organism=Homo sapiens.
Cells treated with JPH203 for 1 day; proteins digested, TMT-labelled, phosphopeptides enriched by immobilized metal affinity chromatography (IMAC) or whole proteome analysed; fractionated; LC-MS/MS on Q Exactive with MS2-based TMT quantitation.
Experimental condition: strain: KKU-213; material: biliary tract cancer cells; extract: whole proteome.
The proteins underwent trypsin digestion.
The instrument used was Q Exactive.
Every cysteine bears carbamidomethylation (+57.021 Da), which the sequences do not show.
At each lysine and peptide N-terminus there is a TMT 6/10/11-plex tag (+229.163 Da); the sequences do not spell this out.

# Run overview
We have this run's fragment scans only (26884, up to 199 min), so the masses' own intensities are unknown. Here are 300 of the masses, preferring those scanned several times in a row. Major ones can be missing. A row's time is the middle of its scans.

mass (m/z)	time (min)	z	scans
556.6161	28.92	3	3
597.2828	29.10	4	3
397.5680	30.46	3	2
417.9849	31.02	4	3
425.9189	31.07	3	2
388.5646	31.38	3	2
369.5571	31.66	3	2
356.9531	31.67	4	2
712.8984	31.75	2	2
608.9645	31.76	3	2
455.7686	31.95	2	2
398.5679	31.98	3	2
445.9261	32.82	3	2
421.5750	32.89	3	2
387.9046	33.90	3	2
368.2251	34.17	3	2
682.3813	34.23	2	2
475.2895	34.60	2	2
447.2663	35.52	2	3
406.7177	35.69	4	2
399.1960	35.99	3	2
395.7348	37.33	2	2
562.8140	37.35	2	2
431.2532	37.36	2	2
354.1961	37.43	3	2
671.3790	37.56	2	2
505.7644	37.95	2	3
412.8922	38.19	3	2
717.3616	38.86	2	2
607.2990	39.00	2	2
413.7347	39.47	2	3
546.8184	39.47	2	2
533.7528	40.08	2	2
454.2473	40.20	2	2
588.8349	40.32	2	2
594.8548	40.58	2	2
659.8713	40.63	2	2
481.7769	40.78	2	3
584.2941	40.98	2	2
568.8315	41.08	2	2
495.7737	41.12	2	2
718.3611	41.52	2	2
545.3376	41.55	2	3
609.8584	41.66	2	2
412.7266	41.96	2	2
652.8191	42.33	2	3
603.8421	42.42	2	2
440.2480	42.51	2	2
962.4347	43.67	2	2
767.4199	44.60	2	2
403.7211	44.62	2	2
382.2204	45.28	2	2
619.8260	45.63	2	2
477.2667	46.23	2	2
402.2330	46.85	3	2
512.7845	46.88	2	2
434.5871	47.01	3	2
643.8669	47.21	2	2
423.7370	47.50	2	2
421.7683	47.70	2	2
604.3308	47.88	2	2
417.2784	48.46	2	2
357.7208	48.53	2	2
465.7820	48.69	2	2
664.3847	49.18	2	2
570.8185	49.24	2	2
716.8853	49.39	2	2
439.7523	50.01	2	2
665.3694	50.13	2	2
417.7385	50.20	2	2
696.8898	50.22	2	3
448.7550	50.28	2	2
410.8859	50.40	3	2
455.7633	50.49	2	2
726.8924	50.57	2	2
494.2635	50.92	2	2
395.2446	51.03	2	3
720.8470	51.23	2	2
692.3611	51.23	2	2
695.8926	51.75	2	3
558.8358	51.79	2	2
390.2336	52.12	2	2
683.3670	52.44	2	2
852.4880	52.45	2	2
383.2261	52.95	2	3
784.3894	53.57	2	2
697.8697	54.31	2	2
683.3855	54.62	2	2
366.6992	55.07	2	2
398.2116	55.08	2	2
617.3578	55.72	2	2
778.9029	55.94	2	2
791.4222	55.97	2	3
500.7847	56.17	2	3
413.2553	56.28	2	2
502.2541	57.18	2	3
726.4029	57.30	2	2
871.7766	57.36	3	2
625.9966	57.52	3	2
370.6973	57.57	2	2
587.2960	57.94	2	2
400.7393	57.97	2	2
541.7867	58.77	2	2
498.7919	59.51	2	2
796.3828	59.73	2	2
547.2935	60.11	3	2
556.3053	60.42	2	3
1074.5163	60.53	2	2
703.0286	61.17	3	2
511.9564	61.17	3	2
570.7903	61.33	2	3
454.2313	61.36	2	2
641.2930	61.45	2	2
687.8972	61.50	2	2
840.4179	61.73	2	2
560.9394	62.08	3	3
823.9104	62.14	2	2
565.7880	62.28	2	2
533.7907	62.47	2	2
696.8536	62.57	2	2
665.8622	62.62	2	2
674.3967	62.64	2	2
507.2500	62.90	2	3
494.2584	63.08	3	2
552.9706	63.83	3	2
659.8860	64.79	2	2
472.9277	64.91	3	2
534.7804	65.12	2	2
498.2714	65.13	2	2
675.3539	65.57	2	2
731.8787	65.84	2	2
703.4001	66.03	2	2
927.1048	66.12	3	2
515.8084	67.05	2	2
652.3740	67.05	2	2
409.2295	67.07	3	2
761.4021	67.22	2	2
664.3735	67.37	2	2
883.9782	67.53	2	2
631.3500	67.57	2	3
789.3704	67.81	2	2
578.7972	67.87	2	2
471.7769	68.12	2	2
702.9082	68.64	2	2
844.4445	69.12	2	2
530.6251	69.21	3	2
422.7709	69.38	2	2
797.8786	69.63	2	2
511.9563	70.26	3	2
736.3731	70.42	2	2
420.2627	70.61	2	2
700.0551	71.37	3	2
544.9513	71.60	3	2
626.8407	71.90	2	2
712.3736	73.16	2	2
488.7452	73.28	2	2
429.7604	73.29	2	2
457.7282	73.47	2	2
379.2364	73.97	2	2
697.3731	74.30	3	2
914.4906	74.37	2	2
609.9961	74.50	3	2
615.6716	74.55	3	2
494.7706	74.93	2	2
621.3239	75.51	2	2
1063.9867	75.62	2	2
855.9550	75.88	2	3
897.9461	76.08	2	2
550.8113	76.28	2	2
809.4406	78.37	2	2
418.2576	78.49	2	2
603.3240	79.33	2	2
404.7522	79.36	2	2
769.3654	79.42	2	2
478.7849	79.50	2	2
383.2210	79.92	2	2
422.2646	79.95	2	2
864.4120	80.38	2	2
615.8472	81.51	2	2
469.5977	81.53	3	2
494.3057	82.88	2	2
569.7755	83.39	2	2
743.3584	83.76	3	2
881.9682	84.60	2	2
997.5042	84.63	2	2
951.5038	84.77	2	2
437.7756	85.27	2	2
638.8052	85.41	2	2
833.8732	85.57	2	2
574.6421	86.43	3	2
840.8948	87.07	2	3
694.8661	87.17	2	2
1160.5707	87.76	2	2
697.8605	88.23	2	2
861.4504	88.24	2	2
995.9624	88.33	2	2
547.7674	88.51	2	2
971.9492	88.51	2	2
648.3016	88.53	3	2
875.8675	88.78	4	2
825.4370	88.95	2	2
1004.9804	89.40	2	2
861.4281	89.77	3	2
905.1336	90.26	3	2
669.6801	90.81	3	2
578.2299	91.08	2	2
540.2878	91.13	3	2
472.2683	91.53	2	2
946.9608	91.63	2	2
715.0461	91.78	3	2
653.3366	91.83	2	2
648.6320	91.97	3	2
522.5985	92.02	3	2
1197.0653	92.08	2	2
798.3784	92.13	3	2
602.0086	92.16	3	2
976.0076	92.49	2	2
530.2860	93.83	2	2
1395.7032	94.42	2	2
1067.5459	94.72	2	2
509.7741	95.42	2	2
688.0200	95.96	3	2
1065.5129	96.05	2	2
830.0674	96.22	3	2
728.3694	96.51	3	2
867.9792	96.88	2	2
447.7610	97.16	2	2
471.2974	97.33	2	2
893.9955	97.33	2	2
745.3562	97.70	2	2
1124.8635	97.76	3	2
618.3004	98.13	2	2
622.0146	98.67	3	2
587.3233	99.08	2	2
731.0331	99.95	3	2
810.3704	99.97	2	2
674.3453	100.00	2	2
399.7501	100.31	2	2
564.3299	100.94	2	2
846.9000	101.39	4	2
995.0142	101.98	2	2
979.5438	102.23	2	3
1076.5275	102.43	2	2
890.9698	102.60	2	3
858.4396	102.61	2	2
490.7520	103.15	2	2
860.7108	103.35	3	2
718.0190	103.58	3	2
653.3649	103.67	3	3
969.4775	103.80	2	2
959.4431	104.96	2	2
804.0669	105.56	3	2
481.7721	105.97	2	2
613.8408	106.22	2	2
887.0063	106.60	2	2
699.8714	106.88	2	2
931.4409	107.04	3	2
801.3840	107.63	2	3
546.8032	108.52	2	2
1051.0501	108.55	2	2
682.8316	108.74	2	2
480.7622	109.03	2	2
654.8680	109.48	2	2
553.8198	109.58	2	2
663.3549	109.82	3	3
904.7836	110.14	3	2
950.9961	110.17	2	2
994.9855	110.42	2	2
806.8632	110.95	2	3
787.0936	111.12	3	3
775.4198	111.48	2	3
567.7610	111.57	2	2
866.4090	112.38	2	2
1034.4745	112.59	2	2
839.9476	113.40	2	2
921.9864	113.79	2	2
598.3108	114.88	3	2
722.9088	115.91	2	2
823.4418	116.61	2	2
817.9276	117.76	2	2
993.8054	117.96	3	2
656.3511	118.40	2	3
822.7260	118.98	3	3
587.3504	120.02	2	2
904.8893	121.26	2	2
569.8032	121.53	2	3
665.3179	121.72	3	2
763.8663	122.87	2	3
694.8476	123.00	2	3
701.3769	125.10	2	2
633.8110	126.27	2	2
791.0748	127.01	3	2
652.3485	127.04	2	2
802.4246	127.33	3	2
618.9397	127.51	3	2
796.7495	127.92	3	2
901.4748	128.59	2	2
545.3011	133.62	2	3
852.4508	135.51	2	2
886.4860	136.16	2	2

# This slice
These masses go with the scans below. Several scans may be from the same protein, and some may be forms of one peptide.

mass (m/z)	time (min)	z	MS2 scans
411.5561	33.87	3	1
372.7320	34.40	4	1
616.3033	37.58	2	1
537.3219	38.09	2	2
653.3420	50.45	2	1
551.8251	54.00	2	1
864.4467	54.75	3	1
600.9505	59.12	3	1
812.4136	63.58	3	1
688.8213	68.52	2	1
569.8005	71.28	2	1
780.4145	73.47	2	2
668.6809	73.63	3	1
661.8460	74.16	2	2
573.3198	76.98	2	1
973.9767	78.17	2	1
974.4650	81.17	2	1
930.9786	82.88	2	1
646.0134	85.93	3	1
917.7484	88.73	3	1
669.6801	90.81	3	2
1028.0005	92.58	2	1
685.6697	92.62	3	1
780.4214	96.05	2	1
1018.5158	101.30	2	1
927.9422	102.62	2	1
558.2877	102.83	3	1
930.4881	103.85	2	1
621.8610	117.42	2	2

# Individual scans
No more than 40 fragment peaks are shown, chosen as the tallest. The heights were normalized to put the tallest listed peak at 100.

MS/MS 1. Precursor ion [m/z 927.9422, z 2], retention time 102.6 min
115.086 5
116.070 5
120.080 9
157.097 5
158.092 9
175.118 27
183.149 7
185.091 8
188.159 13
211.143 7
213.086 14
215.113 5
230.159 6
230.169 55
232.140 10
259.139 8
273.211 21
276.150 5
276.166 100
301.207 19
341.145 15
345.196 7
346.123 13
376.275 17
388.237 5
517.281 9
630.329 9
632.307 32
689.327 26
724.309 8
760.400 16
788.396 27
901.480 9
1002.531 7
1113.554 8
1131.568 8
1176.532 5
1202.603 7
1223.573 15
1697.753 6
Shortlist:
- ASEDGVLTEAMMDTR 99%
From: ATPase family AAA domain-containing protein 3A (ATAD3A, Q9NVI7)
Identified fragments:
ion	m/z
y1	175.12
y2	276.17
y6	724.31
y11	1223.57
b1	301.21
b2	388.24
b3	517.28
b4	632.31
b5	689.33
b6	788.40
b7	901.48
b8	1002.53
b9	1131.57
b10	1202.60
y1-NH3	158.09
y2-NH3	259.14
b9-H2O	1113.55
a1	273.21
a6	760.40
GV internal	157.10
intact tag	230.17

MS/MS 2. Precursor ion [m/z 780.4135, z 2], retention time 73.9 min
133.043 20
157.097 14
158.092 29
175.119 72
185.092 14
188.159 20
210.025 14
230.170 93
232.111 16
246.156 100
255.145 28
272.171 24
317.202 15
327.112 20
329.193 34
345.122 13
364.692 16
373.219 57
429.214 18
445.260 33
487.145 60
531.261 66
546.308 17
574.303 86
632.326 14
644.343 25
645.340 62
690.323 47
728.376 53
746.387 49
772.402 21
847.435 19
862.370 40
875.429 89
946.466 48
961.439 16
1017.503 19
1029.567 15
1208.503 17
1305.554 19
Shortlist:
- GEDIQTVNIDAR 90%
From: Sickle tail protein homolog (KIAA1217, Q5T5P2)
Identified fragments:
ion	m/z
y1	175.12
y2	246.16
y9	1029.57
b3	531.26
b4	644.34
b5	772.40
y1-NH3	158.09
intact tag	230.17

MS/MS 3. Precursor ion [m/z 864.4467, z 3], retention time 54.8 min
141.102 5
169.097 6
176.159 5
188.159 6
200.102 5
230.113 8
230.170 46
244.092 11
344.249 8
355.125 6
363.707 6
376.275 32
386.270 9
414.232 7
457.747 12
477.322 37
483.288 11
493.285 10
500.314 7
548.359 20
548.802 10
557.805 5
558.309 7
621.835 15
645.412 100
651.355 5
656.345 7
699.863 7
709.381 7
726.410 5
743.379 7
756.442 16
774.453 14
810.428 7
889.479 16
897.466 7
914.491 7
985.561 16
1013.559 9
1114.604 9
Shortlist:
- RNPETSVTQSSSAQDEPATK 99%
From: Pre-mRNA-splicing factor CWC22 homolog (CWC22, Q9HCG8)
Identified fragments:
ion	m/z
y1	376.28
y2	477.32
y3	548.36
y4	645.41
y5	774.45
y6	889.48
b1	386.27
b2	500.31
b4	726.41
b4++	363.71
b5++	414.23
b6	914.49
b6++	457.75
b7	1013.56
b8	1114.60
b8++	557.81
b9++	621.84
y5-H2O	756.44
b2-NH3	483.29
b4-NH3	709.38
b5-NH3	810.43
b6-NH3	897.47
b8-H2O++	548.80
b10-H2O++	656.35
b11-H2O++	699.86
b12-H2O++	743.38
a7	985.56
PA-CO internal	141.10
PA internal	169.10
AQ internal	200.10
TQ internal	230.11
QD internal	244.09
intact tag	230.17
b8++ isotope	558.31

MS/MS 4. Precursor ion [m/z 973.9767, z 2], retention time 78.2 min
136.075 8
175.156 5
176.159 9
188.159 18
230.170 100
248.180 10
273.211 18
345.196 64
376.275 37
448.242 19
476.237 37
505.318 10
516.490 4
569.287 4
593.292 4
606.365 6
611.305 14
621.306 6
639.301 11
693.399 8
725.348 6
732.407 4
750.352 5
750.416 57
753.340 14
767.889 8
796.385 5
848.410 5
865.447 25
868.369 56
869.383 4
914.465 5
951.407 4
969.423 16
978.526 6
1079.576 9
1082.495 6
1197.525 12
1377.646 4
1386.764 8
Shortlist:
- DMYNDTLN[+0.9840]GSTEK 99%
From: KH domain-containing RNA-binding protein QKI (QKI, Q96PU8)
Identified fragments:
ion	m/z
y1	376.28
y2	505.32
y3	606.37
y4	693.40
y5	750.42
y6	865.45
y7	978.53
y8	1079.58
b1	345.20
b2	476.24
b3	639.30
b4	753.34
b5	868.37
b6	969.42
b7	1082.50
b8	1197.53
y5-H2O	732.41
y6-NH3	848.41
b6-H2O	951.41
a2	448.24
a3	611.31
a4	725.35
immonium Y	136.08
intact tag	230.17

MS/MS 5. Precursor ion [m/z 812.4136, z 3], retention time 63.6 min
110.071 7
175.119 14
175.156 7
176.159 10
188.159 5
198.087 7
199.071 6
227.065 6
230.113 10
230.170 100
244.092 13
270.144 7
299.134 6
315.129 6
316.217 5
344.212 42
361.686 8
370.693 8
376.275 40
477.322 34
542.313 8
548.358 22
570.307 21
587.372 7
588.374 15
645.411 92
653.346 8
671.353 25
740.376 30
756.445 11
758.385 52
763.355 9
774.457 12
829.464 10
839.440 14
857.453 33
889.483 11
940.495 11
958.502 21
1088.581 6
Relative to scan 3, this peptide measures about 156.10 Da lighter. Shared peaks include scan 3's y1, y2, y3, y4, y5 and y6. Moved by the same mass: scan 3's b2 to 344.21 (b1 here), b4 to 570.31 (b3 here), b6 to 758.39 (b5 here), b7 to 857.45 (b6 here), b8 to 958.50 (b7 here).
Shortlist:
- NPETSVTQSSSAQDEPATK 99%
From: Pre-mRNA-splicing factor CWC22 homolog (CWC22, Q9HCG8)
Identified fragments:
ion	m/z
y1	376.28
y2	477.32
y3	548.36
y4	645.41
y5	774.46
y6	889.48
y8	1088.58
b1	344.21
b3	570.31
b4	671.35
b5	758.39
b6	857.45
b7	958.50
y5-H2O	756.45
b4-H2O	653.35
b5-H2O	740.38
b7-H2O	940.50
a1	316.22
a3	542.31
a6	829.46
TQ internal	230.11
QD internal	244.09
PAT internal	270.14
AQD internal	315.13
intact tag	230.17

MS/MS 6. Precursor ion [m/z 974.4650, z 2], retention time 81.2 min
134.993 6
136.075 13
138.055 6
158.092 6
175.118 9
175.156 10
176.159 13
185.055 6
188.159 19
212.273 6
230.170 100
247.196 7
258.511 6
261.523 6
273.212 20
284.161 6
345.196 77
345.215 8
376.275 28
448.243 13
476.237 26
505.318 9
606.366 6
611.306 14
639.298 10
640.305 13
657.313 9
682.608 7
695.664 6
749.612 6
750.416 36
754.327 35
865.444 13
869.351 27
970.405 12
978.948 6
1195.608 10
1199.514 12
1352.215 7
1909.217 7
Compared with scan 4, this peptide measures about 0.98 Da heavier. Recurring here: that scan's b1, b2, b3, y1, y2, y3, y5 and y6. Moved by the same mass: scan 4's b4 to 754.33, b5 to 869.35, b6 to 970.41.
Shortlist:
- DMYN[+0.9840]DTLN[+0.9840]GSTEK 99%
From: KH domain-containing RNA-binding protein QKI (QKI, Q96PU8)
Identified fragments:
ion	m/z
y1	376.28
y2	505.32
y3	606.37
y5	750.42
y6	865.44
b1	345.20
b2	476.24
b3	639.30
b4	754.33
b5	869.35
b6	970.41
a2	448.24
a3	611.31
immonium Y	136.08
intact tag	230.17

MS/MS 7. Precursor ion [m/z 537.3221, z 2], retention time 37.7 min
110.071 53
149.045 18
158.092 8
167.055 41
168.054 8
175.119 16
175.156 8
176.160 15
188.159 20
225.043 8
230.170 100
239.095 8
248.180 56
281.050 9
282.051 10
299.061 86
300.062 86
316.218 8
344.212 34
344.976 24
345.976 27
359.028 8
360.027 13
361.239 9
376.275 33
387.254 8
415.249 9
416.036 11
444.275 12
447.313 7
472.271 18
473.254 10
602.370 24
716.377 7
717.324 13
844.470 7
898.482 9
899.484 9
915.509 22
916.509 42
Shortlist:
- GGAARLSGR 45%
- other 55%
From: Isoform 3 of Vitamin D-binding protein (GC, P02774-3), if the peptide is right
Identified fragments:
ion	m/z
y1	175.12
b2	344.21
b3	415.25
y1-NH3	158.09
a2	316.22
a3	387.25
intact tag	230.17

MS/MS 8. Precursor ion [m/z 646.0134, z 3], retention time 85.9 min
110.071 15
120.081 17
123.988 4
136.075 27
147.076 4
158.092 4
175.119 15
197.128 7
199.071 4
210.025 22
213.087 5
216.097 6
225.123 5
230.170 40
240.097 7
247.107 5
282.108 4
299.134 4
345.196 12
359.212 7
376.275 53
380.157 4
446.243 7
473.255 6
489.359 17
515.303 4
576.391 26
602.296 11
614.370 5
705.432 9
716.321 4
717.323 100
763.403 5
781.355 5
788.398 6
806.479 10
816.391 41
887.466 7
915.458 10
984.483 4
Shortlist:
- DQEDVVSQTESLK 99%
From: Msx2-interacting protein (SPEN, Q96T58)
Identified fragments:
ion	m/z
y1	376.28
y2	489.36
y3	576.39
y4	705.43
y5	806.48
b1	345.20
b2	473.26
b3	602.30
b4	717.32
b5	816.39
b6	915.46
b7-H2O	984.48
a5	788.40
a6	887.47
SQ internal	216.10
intact tag	230.17

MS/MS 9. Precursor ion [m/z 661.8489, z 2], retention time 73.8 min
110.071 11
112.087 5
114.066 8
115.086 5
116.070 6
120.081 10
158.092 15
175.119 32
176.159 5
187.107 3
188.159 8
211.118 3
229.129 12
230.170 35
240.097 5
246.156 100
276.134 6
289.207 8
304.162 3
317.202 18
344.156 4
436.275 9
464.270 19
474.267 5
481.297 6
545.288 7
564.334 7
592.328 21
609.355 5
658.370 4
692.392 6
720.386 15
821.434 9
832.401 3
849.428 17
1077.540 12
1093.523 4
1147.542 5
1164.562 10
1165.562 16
Shortlist:
- SFQQELDAR 99%
From: Translin-associated protein X (TSNAX, Q99598)
Identified fragments:
ion	m/z
y1	175.12
y2	246.16
y4	474.27
b1	317.20
b2	464.27
b3	592.33
b4	720.39
b5	849.43
b7	1077.54
y1-NH3	158.09
y2-NH3	229.13
y3-NH3	344.16
b5-NH3	832.40
a1	289.21
a2	436.28
a3	564.33
a4	692.39
a5	821.43
FQ internal	276.13
immonium R-NH3	112.09
immonium F	120.08
intact tag	230.17

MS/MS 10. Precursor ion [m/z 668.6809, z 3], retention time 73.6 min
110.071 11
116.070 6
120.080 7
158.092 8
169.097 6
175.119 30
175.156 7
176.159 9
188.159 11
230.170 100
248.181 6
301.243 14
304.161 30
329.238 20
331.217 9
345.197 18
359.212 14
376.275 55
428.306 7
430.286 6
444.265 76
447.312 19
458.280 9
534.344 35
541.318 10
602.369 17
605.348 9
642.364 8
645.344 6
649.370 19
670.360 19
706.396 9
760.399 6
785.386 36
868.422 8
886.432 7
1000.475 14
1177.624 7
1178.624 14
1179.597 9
Shortlist:
- VDPEDTNLNQDSAK 99%
From: DnaJ homolog subfamily C member 21 (DNAJC21, Q5F1R6)
Identified fragments:
ion	m/z
y1	376.28
y2	447.31
y3	534.34
y4	649.37
b1	329.24
b2	444.27
b3	541.32
b4	670.36
b5	785.39
b6	886.43
b7	1000.48
y2-NH3	430.29
y5-NH3	760.40
b6-H2O	868.42
a1	301.24
a4	642.36
intact tag	230.17

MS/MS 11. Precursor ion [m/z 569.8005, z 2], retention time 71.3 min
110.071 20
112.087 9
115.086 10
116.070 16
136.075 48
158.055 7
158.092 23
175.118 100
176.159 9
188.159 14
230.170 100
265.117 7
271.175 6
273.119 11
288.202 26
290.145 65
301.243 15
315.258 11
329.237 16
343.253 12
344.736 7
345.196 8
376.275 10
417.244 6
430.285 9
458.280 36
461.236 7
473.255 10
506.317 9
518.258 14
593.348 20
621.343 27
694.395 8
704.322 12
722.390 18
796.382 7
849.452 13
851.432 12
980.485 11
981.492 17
Shortlist:
- VEYLDDR 99%
From: Cellular tumor antigen p53 (TP53, P04637)
Identified fragments:
ion	m/z
y1	175.12
y2	290.15
y4	518.26
b1	329.24
b2	458.28
b3	621.34
b5	849.45
y1-NH3	158.09
y2-NH3	273.12
a1	301.24
a2	430.29
a3	593.35
immonium R-NH3	112.09
immonium Y	136.08
intact tag	230.17

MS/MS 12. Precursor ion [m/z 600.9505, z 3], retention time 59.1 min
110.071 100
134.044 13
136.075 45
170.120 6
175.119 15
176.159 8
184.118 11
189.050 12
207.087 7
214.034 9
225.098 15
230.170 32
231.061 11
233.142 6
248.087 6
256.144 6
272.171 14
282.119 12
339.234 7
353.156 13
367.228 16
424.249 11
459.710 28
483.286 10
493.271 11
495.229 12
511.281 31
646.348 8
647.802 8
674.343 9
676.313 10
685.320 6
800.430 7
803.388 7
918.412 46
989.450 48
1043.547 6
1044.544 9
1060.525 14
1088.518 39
Shortlist:
- HGSYEDAVHSGALND 99%
From: T-complex protein 1 subunit alpha (TCP1, P17987)
Identified fragments:
ion	m/z
y1	134.04
y2	248.09
b1	367.23
b1++	184.12
b2	424.25
b3	511.28
b3++	256.14
b4	674.34
b5	803.39
b6	918.41
b6++	459.71
b7	989.45
b7++	495.23
b8	1088.52
b11++	685.32
y2-NH3	231.06
b3-H2O	493.27
b10-H2O++	647.80
b11-H2O++	676.31
a1	339.23
a3	483.29
a4	646.35
a8	1060.53
HS-H2O internal	207.09
HS internal	225.10
HSG internal	282.12
HSGA internal	353.16
immonium H	110.07
immonium Y	136.08
intact tag	230.17

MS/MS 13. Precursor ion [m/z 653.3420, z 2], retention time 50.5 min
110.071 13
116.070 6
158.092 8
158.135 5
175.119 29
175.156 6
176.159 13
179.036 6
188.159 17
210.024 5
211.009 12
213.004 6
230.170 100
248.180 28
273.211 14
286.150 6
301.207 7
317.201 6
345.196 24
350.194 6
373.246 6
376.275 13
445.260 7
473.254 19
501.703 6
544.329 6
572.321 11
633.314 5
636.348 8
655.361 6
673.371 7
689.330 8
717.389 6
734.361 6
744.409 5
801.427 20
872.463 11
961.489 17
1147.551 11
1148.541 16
Shortlist:
- DQVTAGAMQR 99%
From: Endonuclease III-like protein 1 (NTHL1, P78549)
Identified fragments:
ion	m/z
y1	175.12
y6	633.31
y7	734.36
y9	961.49
b1	345.20
b2	473.25
b3	572.32
b4	673.37
b5	744.41
b6	801.43
b7	872.46
y1-NH3	158.09
y2-NH3	286.15
b4-H2O	655.36
a1	317.20
a2	445.26
a3	544.33
intact tag	230.17

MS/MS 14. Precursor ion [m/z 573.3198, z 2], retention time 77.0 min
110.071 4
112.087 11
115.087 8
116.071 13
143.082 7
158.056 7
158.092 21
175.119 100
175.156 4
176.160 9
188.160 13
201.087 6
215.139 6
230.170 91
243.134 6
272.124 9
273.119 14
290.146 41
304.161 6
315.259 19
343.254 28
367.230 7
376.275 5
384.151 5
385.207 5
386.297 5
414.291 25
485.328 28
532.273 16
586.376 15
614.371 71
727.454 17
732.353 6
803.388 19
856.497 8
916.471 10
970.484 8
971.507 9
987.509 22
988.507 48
Shortlist:
- LAAELEDR 99%
From: Regulation of nuclear pre-mRNA domain-containing protein 1B (RPRD1B, Q9NQG5)
Identified fragments:
ion	m/z
y1	175.12
y2	290.15
y4	532.27
y6	732.35
y7	803.39
b1	343.25
b2	414.29
b3	485.33
b4	614.37
b5	727.45
b6	856.50
y1-NH3	158.09
y2-NH3	273.12
a1	315.26
a2	386.30
a4	586.38
AA-CO internal	115.09
AA internal	143.08
AE internal	201.09
EL-CO internal	215.14
EL internal	243.13
AAE internal	272.12
AAEL internal	385.21
immonium R-NH3	112.09
intact tag	230.17

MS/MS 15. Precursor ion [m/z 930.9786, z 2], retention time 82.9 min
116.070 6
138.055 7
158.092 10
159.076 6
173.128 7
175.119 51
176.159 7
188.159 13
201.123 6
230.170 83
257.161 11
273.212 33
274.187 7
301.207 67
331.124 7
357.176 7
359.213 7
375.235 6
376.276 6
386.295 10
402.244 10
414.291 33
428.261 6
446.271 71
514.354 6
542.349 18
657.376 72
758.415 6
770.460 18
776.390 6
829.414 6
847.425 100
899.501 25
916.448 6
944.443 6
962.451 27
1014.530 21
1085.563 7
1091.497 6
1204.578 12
Shortlist:
- ALQDLEN[+0.9840]AASGDATVR 99%
From: Regulation of nuclear pre-mRNA domain-containing protein 1B (RPRD1B, Q9NQG5)
Identified fragments:
ion	m/z
y1	175.12
y2	274.19
y3	375.24
y4	446.27
y8	776.39
y9	847.43
y10	962.45
y11	1091.50
y12	1204.58
b1	301.21
b2	414.29
b3	542.35
b4	657.38
b5	770.46
b6	899.50
b7	1014.53
b8	1085.56
y1-NH3	158.09
y2-NH3	257.16
y4-H2O	428.26
y9-H2O	829.41
y10-H2O	944.44
a1	273.21
a2	386.30
a3	514.35
AS internal	159.08
TV-CO internal	173.13
TV internal	201.12
ASGD internal	331.12
LQD internal	357.18
intact tag	230.17

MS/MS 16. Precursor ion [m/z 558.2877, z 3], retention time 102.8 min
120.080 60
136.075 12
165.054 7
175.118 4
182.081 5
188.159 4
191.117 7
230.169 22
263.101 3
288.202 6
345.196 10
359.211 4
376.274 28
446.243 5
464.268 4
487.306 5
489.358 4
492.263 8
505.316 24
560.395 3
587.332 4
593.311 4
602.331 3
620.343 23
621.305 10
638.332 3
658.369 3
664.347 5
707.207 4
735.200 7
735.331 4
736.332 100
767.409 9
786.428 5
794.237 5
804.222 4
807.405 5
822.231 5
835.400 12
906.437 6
Shortlist:
- N[+0.9840]FEDVAFDEK 99%
From: Protein disulfide-isomerase (P4HB, P07237)
Identified fragments:
ion	m/z
y1	376.27
y2	505.32
y3	620.34
y4	767.41
b1	345.20
b2	492.26
b3	621.31
b4	736.33
b5	835.40
b6	906.44
y2-H2O	487.31
y3-H2O	602.33
a2	464.27
a3	593.31
a5	807.41
FD internal	263.10
immonium F	120.08
intact tag	230.17

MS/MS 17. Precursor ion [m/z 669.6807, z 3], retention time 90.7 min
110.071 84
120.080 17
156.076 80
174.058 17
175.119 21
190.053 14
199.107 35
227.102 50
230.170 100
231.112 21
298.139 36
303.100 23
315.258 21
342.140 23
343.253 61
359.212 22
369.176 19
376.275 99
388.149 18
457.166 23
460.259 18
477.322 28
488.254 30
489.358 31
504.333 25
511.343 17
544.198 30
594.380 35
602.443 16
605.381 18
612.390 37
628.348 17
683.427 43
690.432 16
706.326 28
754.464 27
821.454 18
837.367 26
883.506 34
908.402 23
Shortlist:
- LPATAAEPEAAVISN[+0.9840]GEH 98%
From: Hydroxymethylglutaryl-CoA synthase, cytoplasmic (HMGCS1, Q01581)
Identified fragments:
ion	m/z
y1	156.08
y3	342.14
y4	457.17
y5	544.20
b1	343.25
b3	511.34
b4	612.39
b5	683.43
b6	754.46
b7	883.51
b4-H2O	594.38
a1	315.26
AEP internal	298.14
AAEP internal	369.18
immonium H	110.07
intact tag	230.17

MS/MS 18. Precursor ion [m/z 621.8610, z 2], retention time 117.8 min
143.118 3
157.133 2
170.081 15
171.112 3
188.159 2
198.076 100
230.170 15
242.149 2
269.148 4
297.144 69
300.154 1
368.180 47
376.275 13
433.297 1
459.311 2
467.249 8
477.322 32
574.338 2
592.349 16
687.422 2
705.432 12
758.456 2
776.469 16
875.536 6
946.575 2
Shortlist: unidentified

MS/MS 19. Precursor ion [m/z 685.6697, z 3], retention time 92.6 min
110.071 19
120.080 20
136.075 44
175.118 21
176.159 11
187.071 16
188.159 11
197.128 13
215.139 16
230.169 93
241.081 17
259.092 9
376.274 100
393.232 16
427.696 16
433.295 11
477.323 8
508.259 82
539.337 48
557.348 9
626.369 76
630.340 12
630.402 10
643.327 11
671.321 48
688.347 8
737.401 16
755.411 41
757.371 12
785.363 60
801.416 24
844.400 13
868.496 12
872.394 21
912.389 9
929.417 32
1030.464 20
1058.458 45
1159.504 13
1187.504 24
Shortlist:
- YDYNSGEELESYK 99%
From: Serine-threonine kinase receptor-associated protein (STRAP, Q9Y3F4)
Identified fragments:
ion	m/z
y1	376.27
y2	539.34
y3	626.37
y4	755.41
y5	868.50
b1	393.23
b2	508.26
b3	671.32
b4	785.36
b5	872.39
b6	929.42
b7	1058.46
b8	1187.50
y4-H2O	737.40
b6-NH3	912.39
a3	643.33
a4	757.37
a5	844.40
a7	1030.46
a8	1159.50
GE internal	187.07
EE-H2O internal	241.08
EE internal	259.09
immonium Y	136.08
intact tag	230.17

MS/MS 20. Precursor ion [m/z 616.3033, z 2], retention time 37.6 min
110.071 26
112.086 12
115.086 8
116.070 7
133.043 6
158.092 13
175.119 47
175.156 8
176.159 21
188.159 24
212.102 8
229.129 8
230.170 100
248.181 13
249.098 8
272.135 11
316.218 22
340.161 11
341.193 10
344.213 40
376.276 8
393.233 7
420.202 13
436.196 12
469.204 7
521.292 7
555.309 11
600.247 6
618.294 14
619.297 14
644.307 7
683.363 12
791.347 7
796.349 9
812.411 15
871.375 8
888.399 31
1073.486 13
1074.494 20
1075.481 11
Shortlist:
- NPGGQEMNR 99%
From: Sickle tail protein homolog (KIAA1217, Q5T5P2)
Identified fragments:
ion	m/z
y1	175.12
y3	420.20
y7	791.35
y8	888.40
b1	344.21
b4	555.31
b5	683.36
b6	812.41
y1-NH3	158.09
y2-NH3	272.14
y8-NH3	871.38
a1	316.22
PGG internal	212.10
PGGQ internal	340.16
PGGQE internal	469.20
PGGQEM internal	600.25
immonium R-NH3	112.09
intact tag	230.17

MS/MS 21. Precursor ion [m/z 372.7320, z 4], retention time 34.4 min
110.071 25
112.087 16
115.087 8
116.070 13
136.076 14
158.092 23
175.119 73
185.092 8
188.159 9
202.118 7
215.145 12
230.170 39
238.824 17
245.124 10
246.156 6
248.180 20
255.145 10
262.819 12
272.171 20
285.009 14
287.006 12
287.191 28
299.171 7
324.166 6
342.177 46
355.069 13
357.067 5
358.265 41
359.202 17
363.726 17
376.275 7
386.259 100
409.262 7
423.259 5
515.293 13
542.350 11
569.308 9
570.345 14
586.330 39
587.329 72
Shortlist: no reliable match

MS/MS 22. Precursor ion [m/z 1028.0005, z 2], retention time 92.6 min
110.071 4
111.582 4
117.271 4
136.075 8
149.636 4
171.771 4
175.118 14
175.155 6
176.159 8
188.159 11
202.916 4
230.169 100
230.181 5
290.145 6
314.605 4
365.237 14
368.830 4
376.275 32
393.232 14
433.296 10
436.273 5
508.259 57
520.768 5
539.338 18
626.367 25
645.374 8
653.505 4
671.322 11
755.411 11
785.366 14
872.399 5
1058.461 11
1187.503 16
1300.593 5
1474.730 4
The same neutral mass as scan 19, in a different charge state and at about the same time. Recurring here: scan 19's b4, b5, b7, b8, y1, y2, y3 and y4.
Shortlist:
- YDYNSGEELESYK 99%
From: Serine-threonine kinase receptor-associated protein (STRAP, Q9Y3F4)
Identified fragments:
ion	m/z
y1	376.28
y2	539.34
y3	626.37
y4	755.41
b1	393.23
b2	508.26
b3	671.32
b4	785.37
b5	872.40
b7	1058.46
b8	1187.50
b9	1300.59
a1	365.24
immonium Y	136.08
intact tag	230.17

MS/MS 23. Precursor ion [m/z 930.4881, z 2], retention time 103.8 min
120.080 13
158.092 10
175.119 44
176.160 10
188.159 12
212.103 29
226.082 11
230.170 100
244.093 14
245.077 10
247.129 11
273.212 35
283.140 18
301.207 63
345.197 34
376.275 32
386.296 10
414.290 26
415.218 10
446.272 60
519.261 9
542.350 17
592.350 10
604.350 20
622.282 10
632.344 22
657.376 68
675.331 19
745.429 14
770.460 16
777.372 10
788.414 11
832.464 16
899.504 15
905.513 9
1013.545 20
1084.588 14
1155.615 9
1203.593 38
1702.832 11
Against scan 15, this peptide measures about 0.98 Da lighter. Recurring here: that scan's b1, b2, b3, b4, b5, b6, y1 and y4. Shifted by that mass: that scan's b7 to 1013.55, b8 to 1084.59, y12 to 1203.59.
Shortlist:
- ALQDLENAASGDATVR 99%
From: Regulation of nuclear pre-mRNA domain-containing protein 1B (RPRD1B, Q9NQG5)
Identified fragments:
ion	m/z
y1	175.12
y4	446.27
y12	1203.59
b1	301.21
b2	414.29
b3	542.35
b4	657.38
b5	770.46
b6	899.50
b7	1013.55
b8	1084.59
b9	1155.62
y1-NH3	158.09
a1	273.21
a2	386.30
QD internal	244.09
intact tag	230.17

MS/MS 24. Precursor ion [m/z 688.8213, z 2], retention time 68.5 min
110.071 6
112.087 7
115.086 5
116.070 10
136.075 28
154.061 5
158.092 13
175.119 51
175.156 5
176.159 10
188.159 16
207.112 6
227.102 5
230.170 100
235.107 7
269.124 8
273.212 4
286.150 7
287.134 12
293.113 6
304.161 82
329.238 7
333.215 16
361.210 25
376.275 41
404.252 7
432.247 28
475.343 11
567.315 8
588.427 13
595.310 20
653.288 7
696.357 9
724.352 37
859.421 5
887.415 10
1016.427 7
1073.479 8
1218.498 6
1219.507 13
Shortlist:
- MAYEYADER 99%
From: Small ribosomal subunit protein uS14m (MRPS14, O60783)
Identified fragments:
ion	m/z
y1	175.12
y2	304.16
y5	653.29
y8	1016.43
b1	361.21
b2	432.25
b3	595.31
b4	724.35
b5	887.42
b7	1073.48
y1-NH3	158.09
y2-H2O	286.15
y2-NH3	287.13
a1	333.22
a2	404.25
a3	567.32
a4	696.36
a5	859.42
AY-CO internal	207.11
AY internal	235.11
YE internal	293.11
immonium R-NH3	112.09
immonium Y	136.08
intact tag	230.17

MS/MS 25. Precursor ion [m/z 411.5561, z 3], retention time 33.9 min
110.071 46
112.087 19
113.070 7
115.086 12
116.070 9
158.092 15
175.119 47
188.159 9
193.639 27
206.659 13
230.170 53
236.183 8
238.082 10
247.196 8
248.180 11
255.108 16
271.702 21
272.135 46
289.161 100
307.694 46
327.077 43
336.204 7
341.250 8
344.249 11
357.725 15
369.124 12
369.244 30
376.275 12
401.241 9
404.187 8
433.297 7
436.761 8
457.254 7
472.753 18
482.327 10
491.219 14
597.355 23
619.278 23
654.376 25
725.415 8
Shortlist:
- RLDGASDNR 99%
From: Msx2-interacting protein (SPEN, Q96T58)
Identified fragments:
ion	m/z
y1	175.12
y2	289.16
y3	404.19
y4	491.22
y6	619.28
b1++	193.64
b3++	307.69
b4++	336.20
b7++	472.75
y1-NH3	158.09
y2-NH3	272.14
b2-NH3	482.33
b3-NH3	597.36
b4-NH3	654.38
b5-NH3	725.42
immonium R-NH3	112.09
intact tag	230.17

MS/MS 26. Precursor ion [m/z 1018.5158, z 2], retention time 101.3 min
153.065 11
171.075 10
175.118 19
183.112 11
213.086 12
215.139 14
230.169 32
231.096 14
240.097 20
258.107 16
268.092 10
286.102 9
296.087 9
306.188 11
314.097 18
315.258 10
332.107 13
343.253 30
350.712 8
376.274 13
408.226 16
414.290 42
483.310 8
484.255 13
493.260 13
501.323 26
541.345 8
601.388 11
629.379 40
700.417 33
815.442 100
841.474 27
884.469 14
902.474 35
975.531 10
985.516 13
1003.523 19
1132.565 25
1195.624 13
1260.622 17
Shortlist:
- LASQADSTEQVDDTILT 99%
From: Stalled ribosome sensor GCN1 (GCN1, Q92616)
Identified fragments:
ion	m/z
b1	343.25
b2	414.29
b3	501.32
b4	629.38
b5	700.42
b6	815.44
b7	902.47
b8	1003.52
b9	1132.57
b10	1260.62
y2-H2O	215.14
b3-H2O	483.31
b7-H2O	884.47
b8-H2O	985.52
a1	315.26
a4	601.39
a8	975.53
TE-H2O internal	213.09
TE internal	231.10
EQ-H2O internal	240.10
EQ internal	258.11
DDT-H2O internal	314.10
DDT internal	332.11
intact tag	230.17

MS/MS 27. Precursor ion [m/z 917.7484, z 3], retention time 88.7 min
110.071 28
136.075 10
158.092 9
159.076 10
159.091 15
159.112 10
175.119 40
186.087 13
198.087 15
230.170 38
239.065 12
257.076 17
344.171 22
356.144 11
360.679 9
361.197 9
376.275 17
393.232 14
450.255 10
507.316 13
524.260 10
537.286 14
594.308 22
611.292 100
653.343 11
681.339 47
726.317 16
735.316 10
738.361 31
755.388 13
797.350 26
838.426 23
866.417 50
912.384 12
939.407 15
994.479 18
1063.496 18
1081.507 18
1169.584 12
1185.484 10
Shortlist:
- YGSGSGQQSVTGVEASDDAN[+0.9840]SYWR 99%
From: Stromal cell-derived factor 2-like protein 1 (SDF2L1, Q9HCN8)
Identified fragments:
ion	m/z
y1	175.12
y2	361.20
y3	524.26
y4	611.29
y5	726.32
y6	797.35
y7	912.38
y10	1185.48
b1	393.23
b2	450.26
b3	537.29
b4	594.31
b5	681.34
b6	738.36
b7	866.42
b8	994.48
b9	1081.51
y1-NH3	158.09
y2-NH3	344.17
b9-H2O	1063.50
a5	653.34
a7	838.43
TG internal	159.08
GQ internal	186.09
immonium Y	136.08
immonium W	159.09
intact tag	230.17

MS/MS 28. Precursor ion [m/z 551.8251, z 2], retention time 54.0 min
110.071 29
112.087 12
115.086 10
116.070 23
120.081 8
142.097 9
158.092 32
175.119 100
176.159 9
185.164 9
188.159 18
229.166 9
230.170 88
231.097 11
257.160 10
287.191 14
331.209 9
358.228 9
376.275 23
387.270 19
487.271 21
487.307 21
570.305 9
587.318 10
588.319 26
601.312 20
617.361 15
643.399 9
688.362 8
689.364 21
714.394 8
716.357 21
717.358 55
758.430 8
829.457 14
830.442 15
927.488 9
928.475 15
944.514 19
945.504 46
Shortlist:
- GVTVGEGVR 99%
From: Mannose-1-phosphate guanylyltransferase regulatory subunit alpha (GMPPA, Q96IJ6)
Identified fragments:
ion	m/z
y1	175.12
y3	331.21
b1	287.19
b3	487.31
b5	643.40
b7	829.46
y1-NH3	158.09
y2-NH3	257.16
immonium R-NH3	112.09
intact tag	230.17

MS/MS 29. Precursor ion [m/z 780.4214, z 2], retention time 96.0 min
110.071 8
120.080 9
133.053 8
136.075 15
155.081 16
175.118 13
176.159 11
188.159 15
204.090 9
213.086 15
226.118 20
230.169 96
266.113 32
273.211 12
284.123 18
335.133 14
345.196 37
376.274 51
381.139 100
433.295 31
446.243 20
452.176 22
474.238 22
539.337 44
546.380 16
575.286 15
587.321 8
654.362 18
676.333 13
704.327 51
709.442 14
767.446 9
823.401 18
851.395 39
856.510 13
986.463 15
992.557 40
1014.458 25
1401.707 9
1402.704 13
Shortlist:
- DETEFYLGK 99%
From: Large ribosomal subunit protein eL33 (RPL35A, P18077)
Identified fragments:
ion	m/z
y1	376.27
y2	433.30
y3	546.38
y4	709.44
y5	856.51
b1	345.20
b2	474.24
b3	575.29
b4	704.33
b5	851.40
b6	1014.46
a2	446.24
a4	676.33
a5	823.40
a6	986.46
immonium F	120.08
immonium Y	136.08
intact tag	230.17

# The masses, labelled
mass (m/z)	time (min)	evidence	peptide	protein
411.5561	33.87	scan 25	RLDGASDNR	SPEN
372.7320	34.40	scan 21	not assigned	-
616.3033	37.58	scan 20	NPGGQEMNR	KIAA1217
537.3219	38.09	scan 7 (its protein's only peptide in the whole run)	GGAARLSGR (only a guess)	Isoform 3 of Vitamin D-binding protein (P02774-3), if the peptide is right (rests on one peptide)
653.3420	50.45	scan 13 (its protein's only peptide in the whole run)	DQVTAGAMQR	NTHL1 (rests on one peptide)
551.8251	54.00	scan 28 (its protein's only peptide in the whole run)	GVTVGEGVR	GMPPA (rests on one peptide)
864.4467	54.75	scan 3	RNPETSVTQSSSAQDEPATK	CWC22
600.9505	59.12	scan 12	HGSYEDAVHSGALND	TCP1
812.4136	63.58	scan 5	NPETSVTQSSSAQDEPATK	CWC22
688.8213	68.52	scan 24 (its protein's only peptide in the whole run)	MAYEYADER	MRPS14 (rests on one peptide)
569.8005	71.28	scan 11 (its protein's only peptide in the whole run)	VEYLDDR	TP53 (rests on one peptide)
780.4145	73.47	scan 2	GEDIQTVNIDAR	KIAA1217
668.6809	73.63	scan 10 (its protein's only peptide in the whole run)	VDPEDTNLNQDSAK	DNAJC21 (rests on one peptide)
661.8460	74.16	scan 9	SFQQELDAR	TSNAX
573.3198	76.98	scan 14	LAAELEDR	RPRD1B
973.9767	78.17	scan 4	DMYNDTLN[+0.9840]GSTEK	QKI
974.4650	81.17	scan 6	DMYN[+0.9840]DTLN[+0.9840]GSTEK	QKI
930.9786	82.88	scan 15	ALQDLEN[+0.9840]AASGDATVR	RPRD1B
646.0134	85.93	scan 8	DQEDVVSQTESLK	SPEN
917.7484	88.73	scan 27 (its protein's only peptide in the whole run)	YGSGSGQQSVTGVEASDDAN[+0.9840]SYWR	SDF2L1 (rests on one peptide)
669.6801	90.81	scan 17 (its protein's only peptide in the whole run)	LPATAAEPEAAVISN[+0.9840]GEH	HMGCS1 (rests on one peptide)
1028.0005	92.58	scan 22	YDYNSGEELESYK	STRAP
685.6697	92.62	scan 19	YDYNSGEELESYK	STRAP
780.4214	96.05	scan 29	DETEFYLGK	RPL35A
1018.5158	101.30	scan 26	LASQADSTEQVDDTILT	GCN1
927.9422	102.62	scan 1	ASEDGVLTEAMMDTR	ATAD3A
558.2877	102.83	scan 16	N[+0.9840]FEDVAFDEK	P4HB
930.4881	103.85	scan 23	ALQDLENAASGDATVR	RPRD1B
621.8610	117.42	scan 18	not assigned	-

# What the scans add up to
- Scans 2 and 20: 2 peptides of Sickle tail protein homolog (KIAA1217, Q5T5P2). These scans cover residues 1408-1419 and 1532-1540 of its 1943 residues.
- Scans 3 and 5: 2 peptides of Pre-mRNA-splicing factor CWC22 homolog (CWC22, Q9HCG8). These scans cover residues 97-116 of its 908 residues.
- Scans 8 and 25: 2 peptides of Msx2-interacting protein (SPEN, Q96T58). These scans cover residues 132-140 and 3584-3596 of its 3664 residues.
- Scans 14, 15 and 23: 2 peptides of Regulation of nuclear pre-mRNA domain-containing protein 1B (RPRD1B, Q9NQG5). These scans cover residues 183-198 and 244-251 of its 326 residues.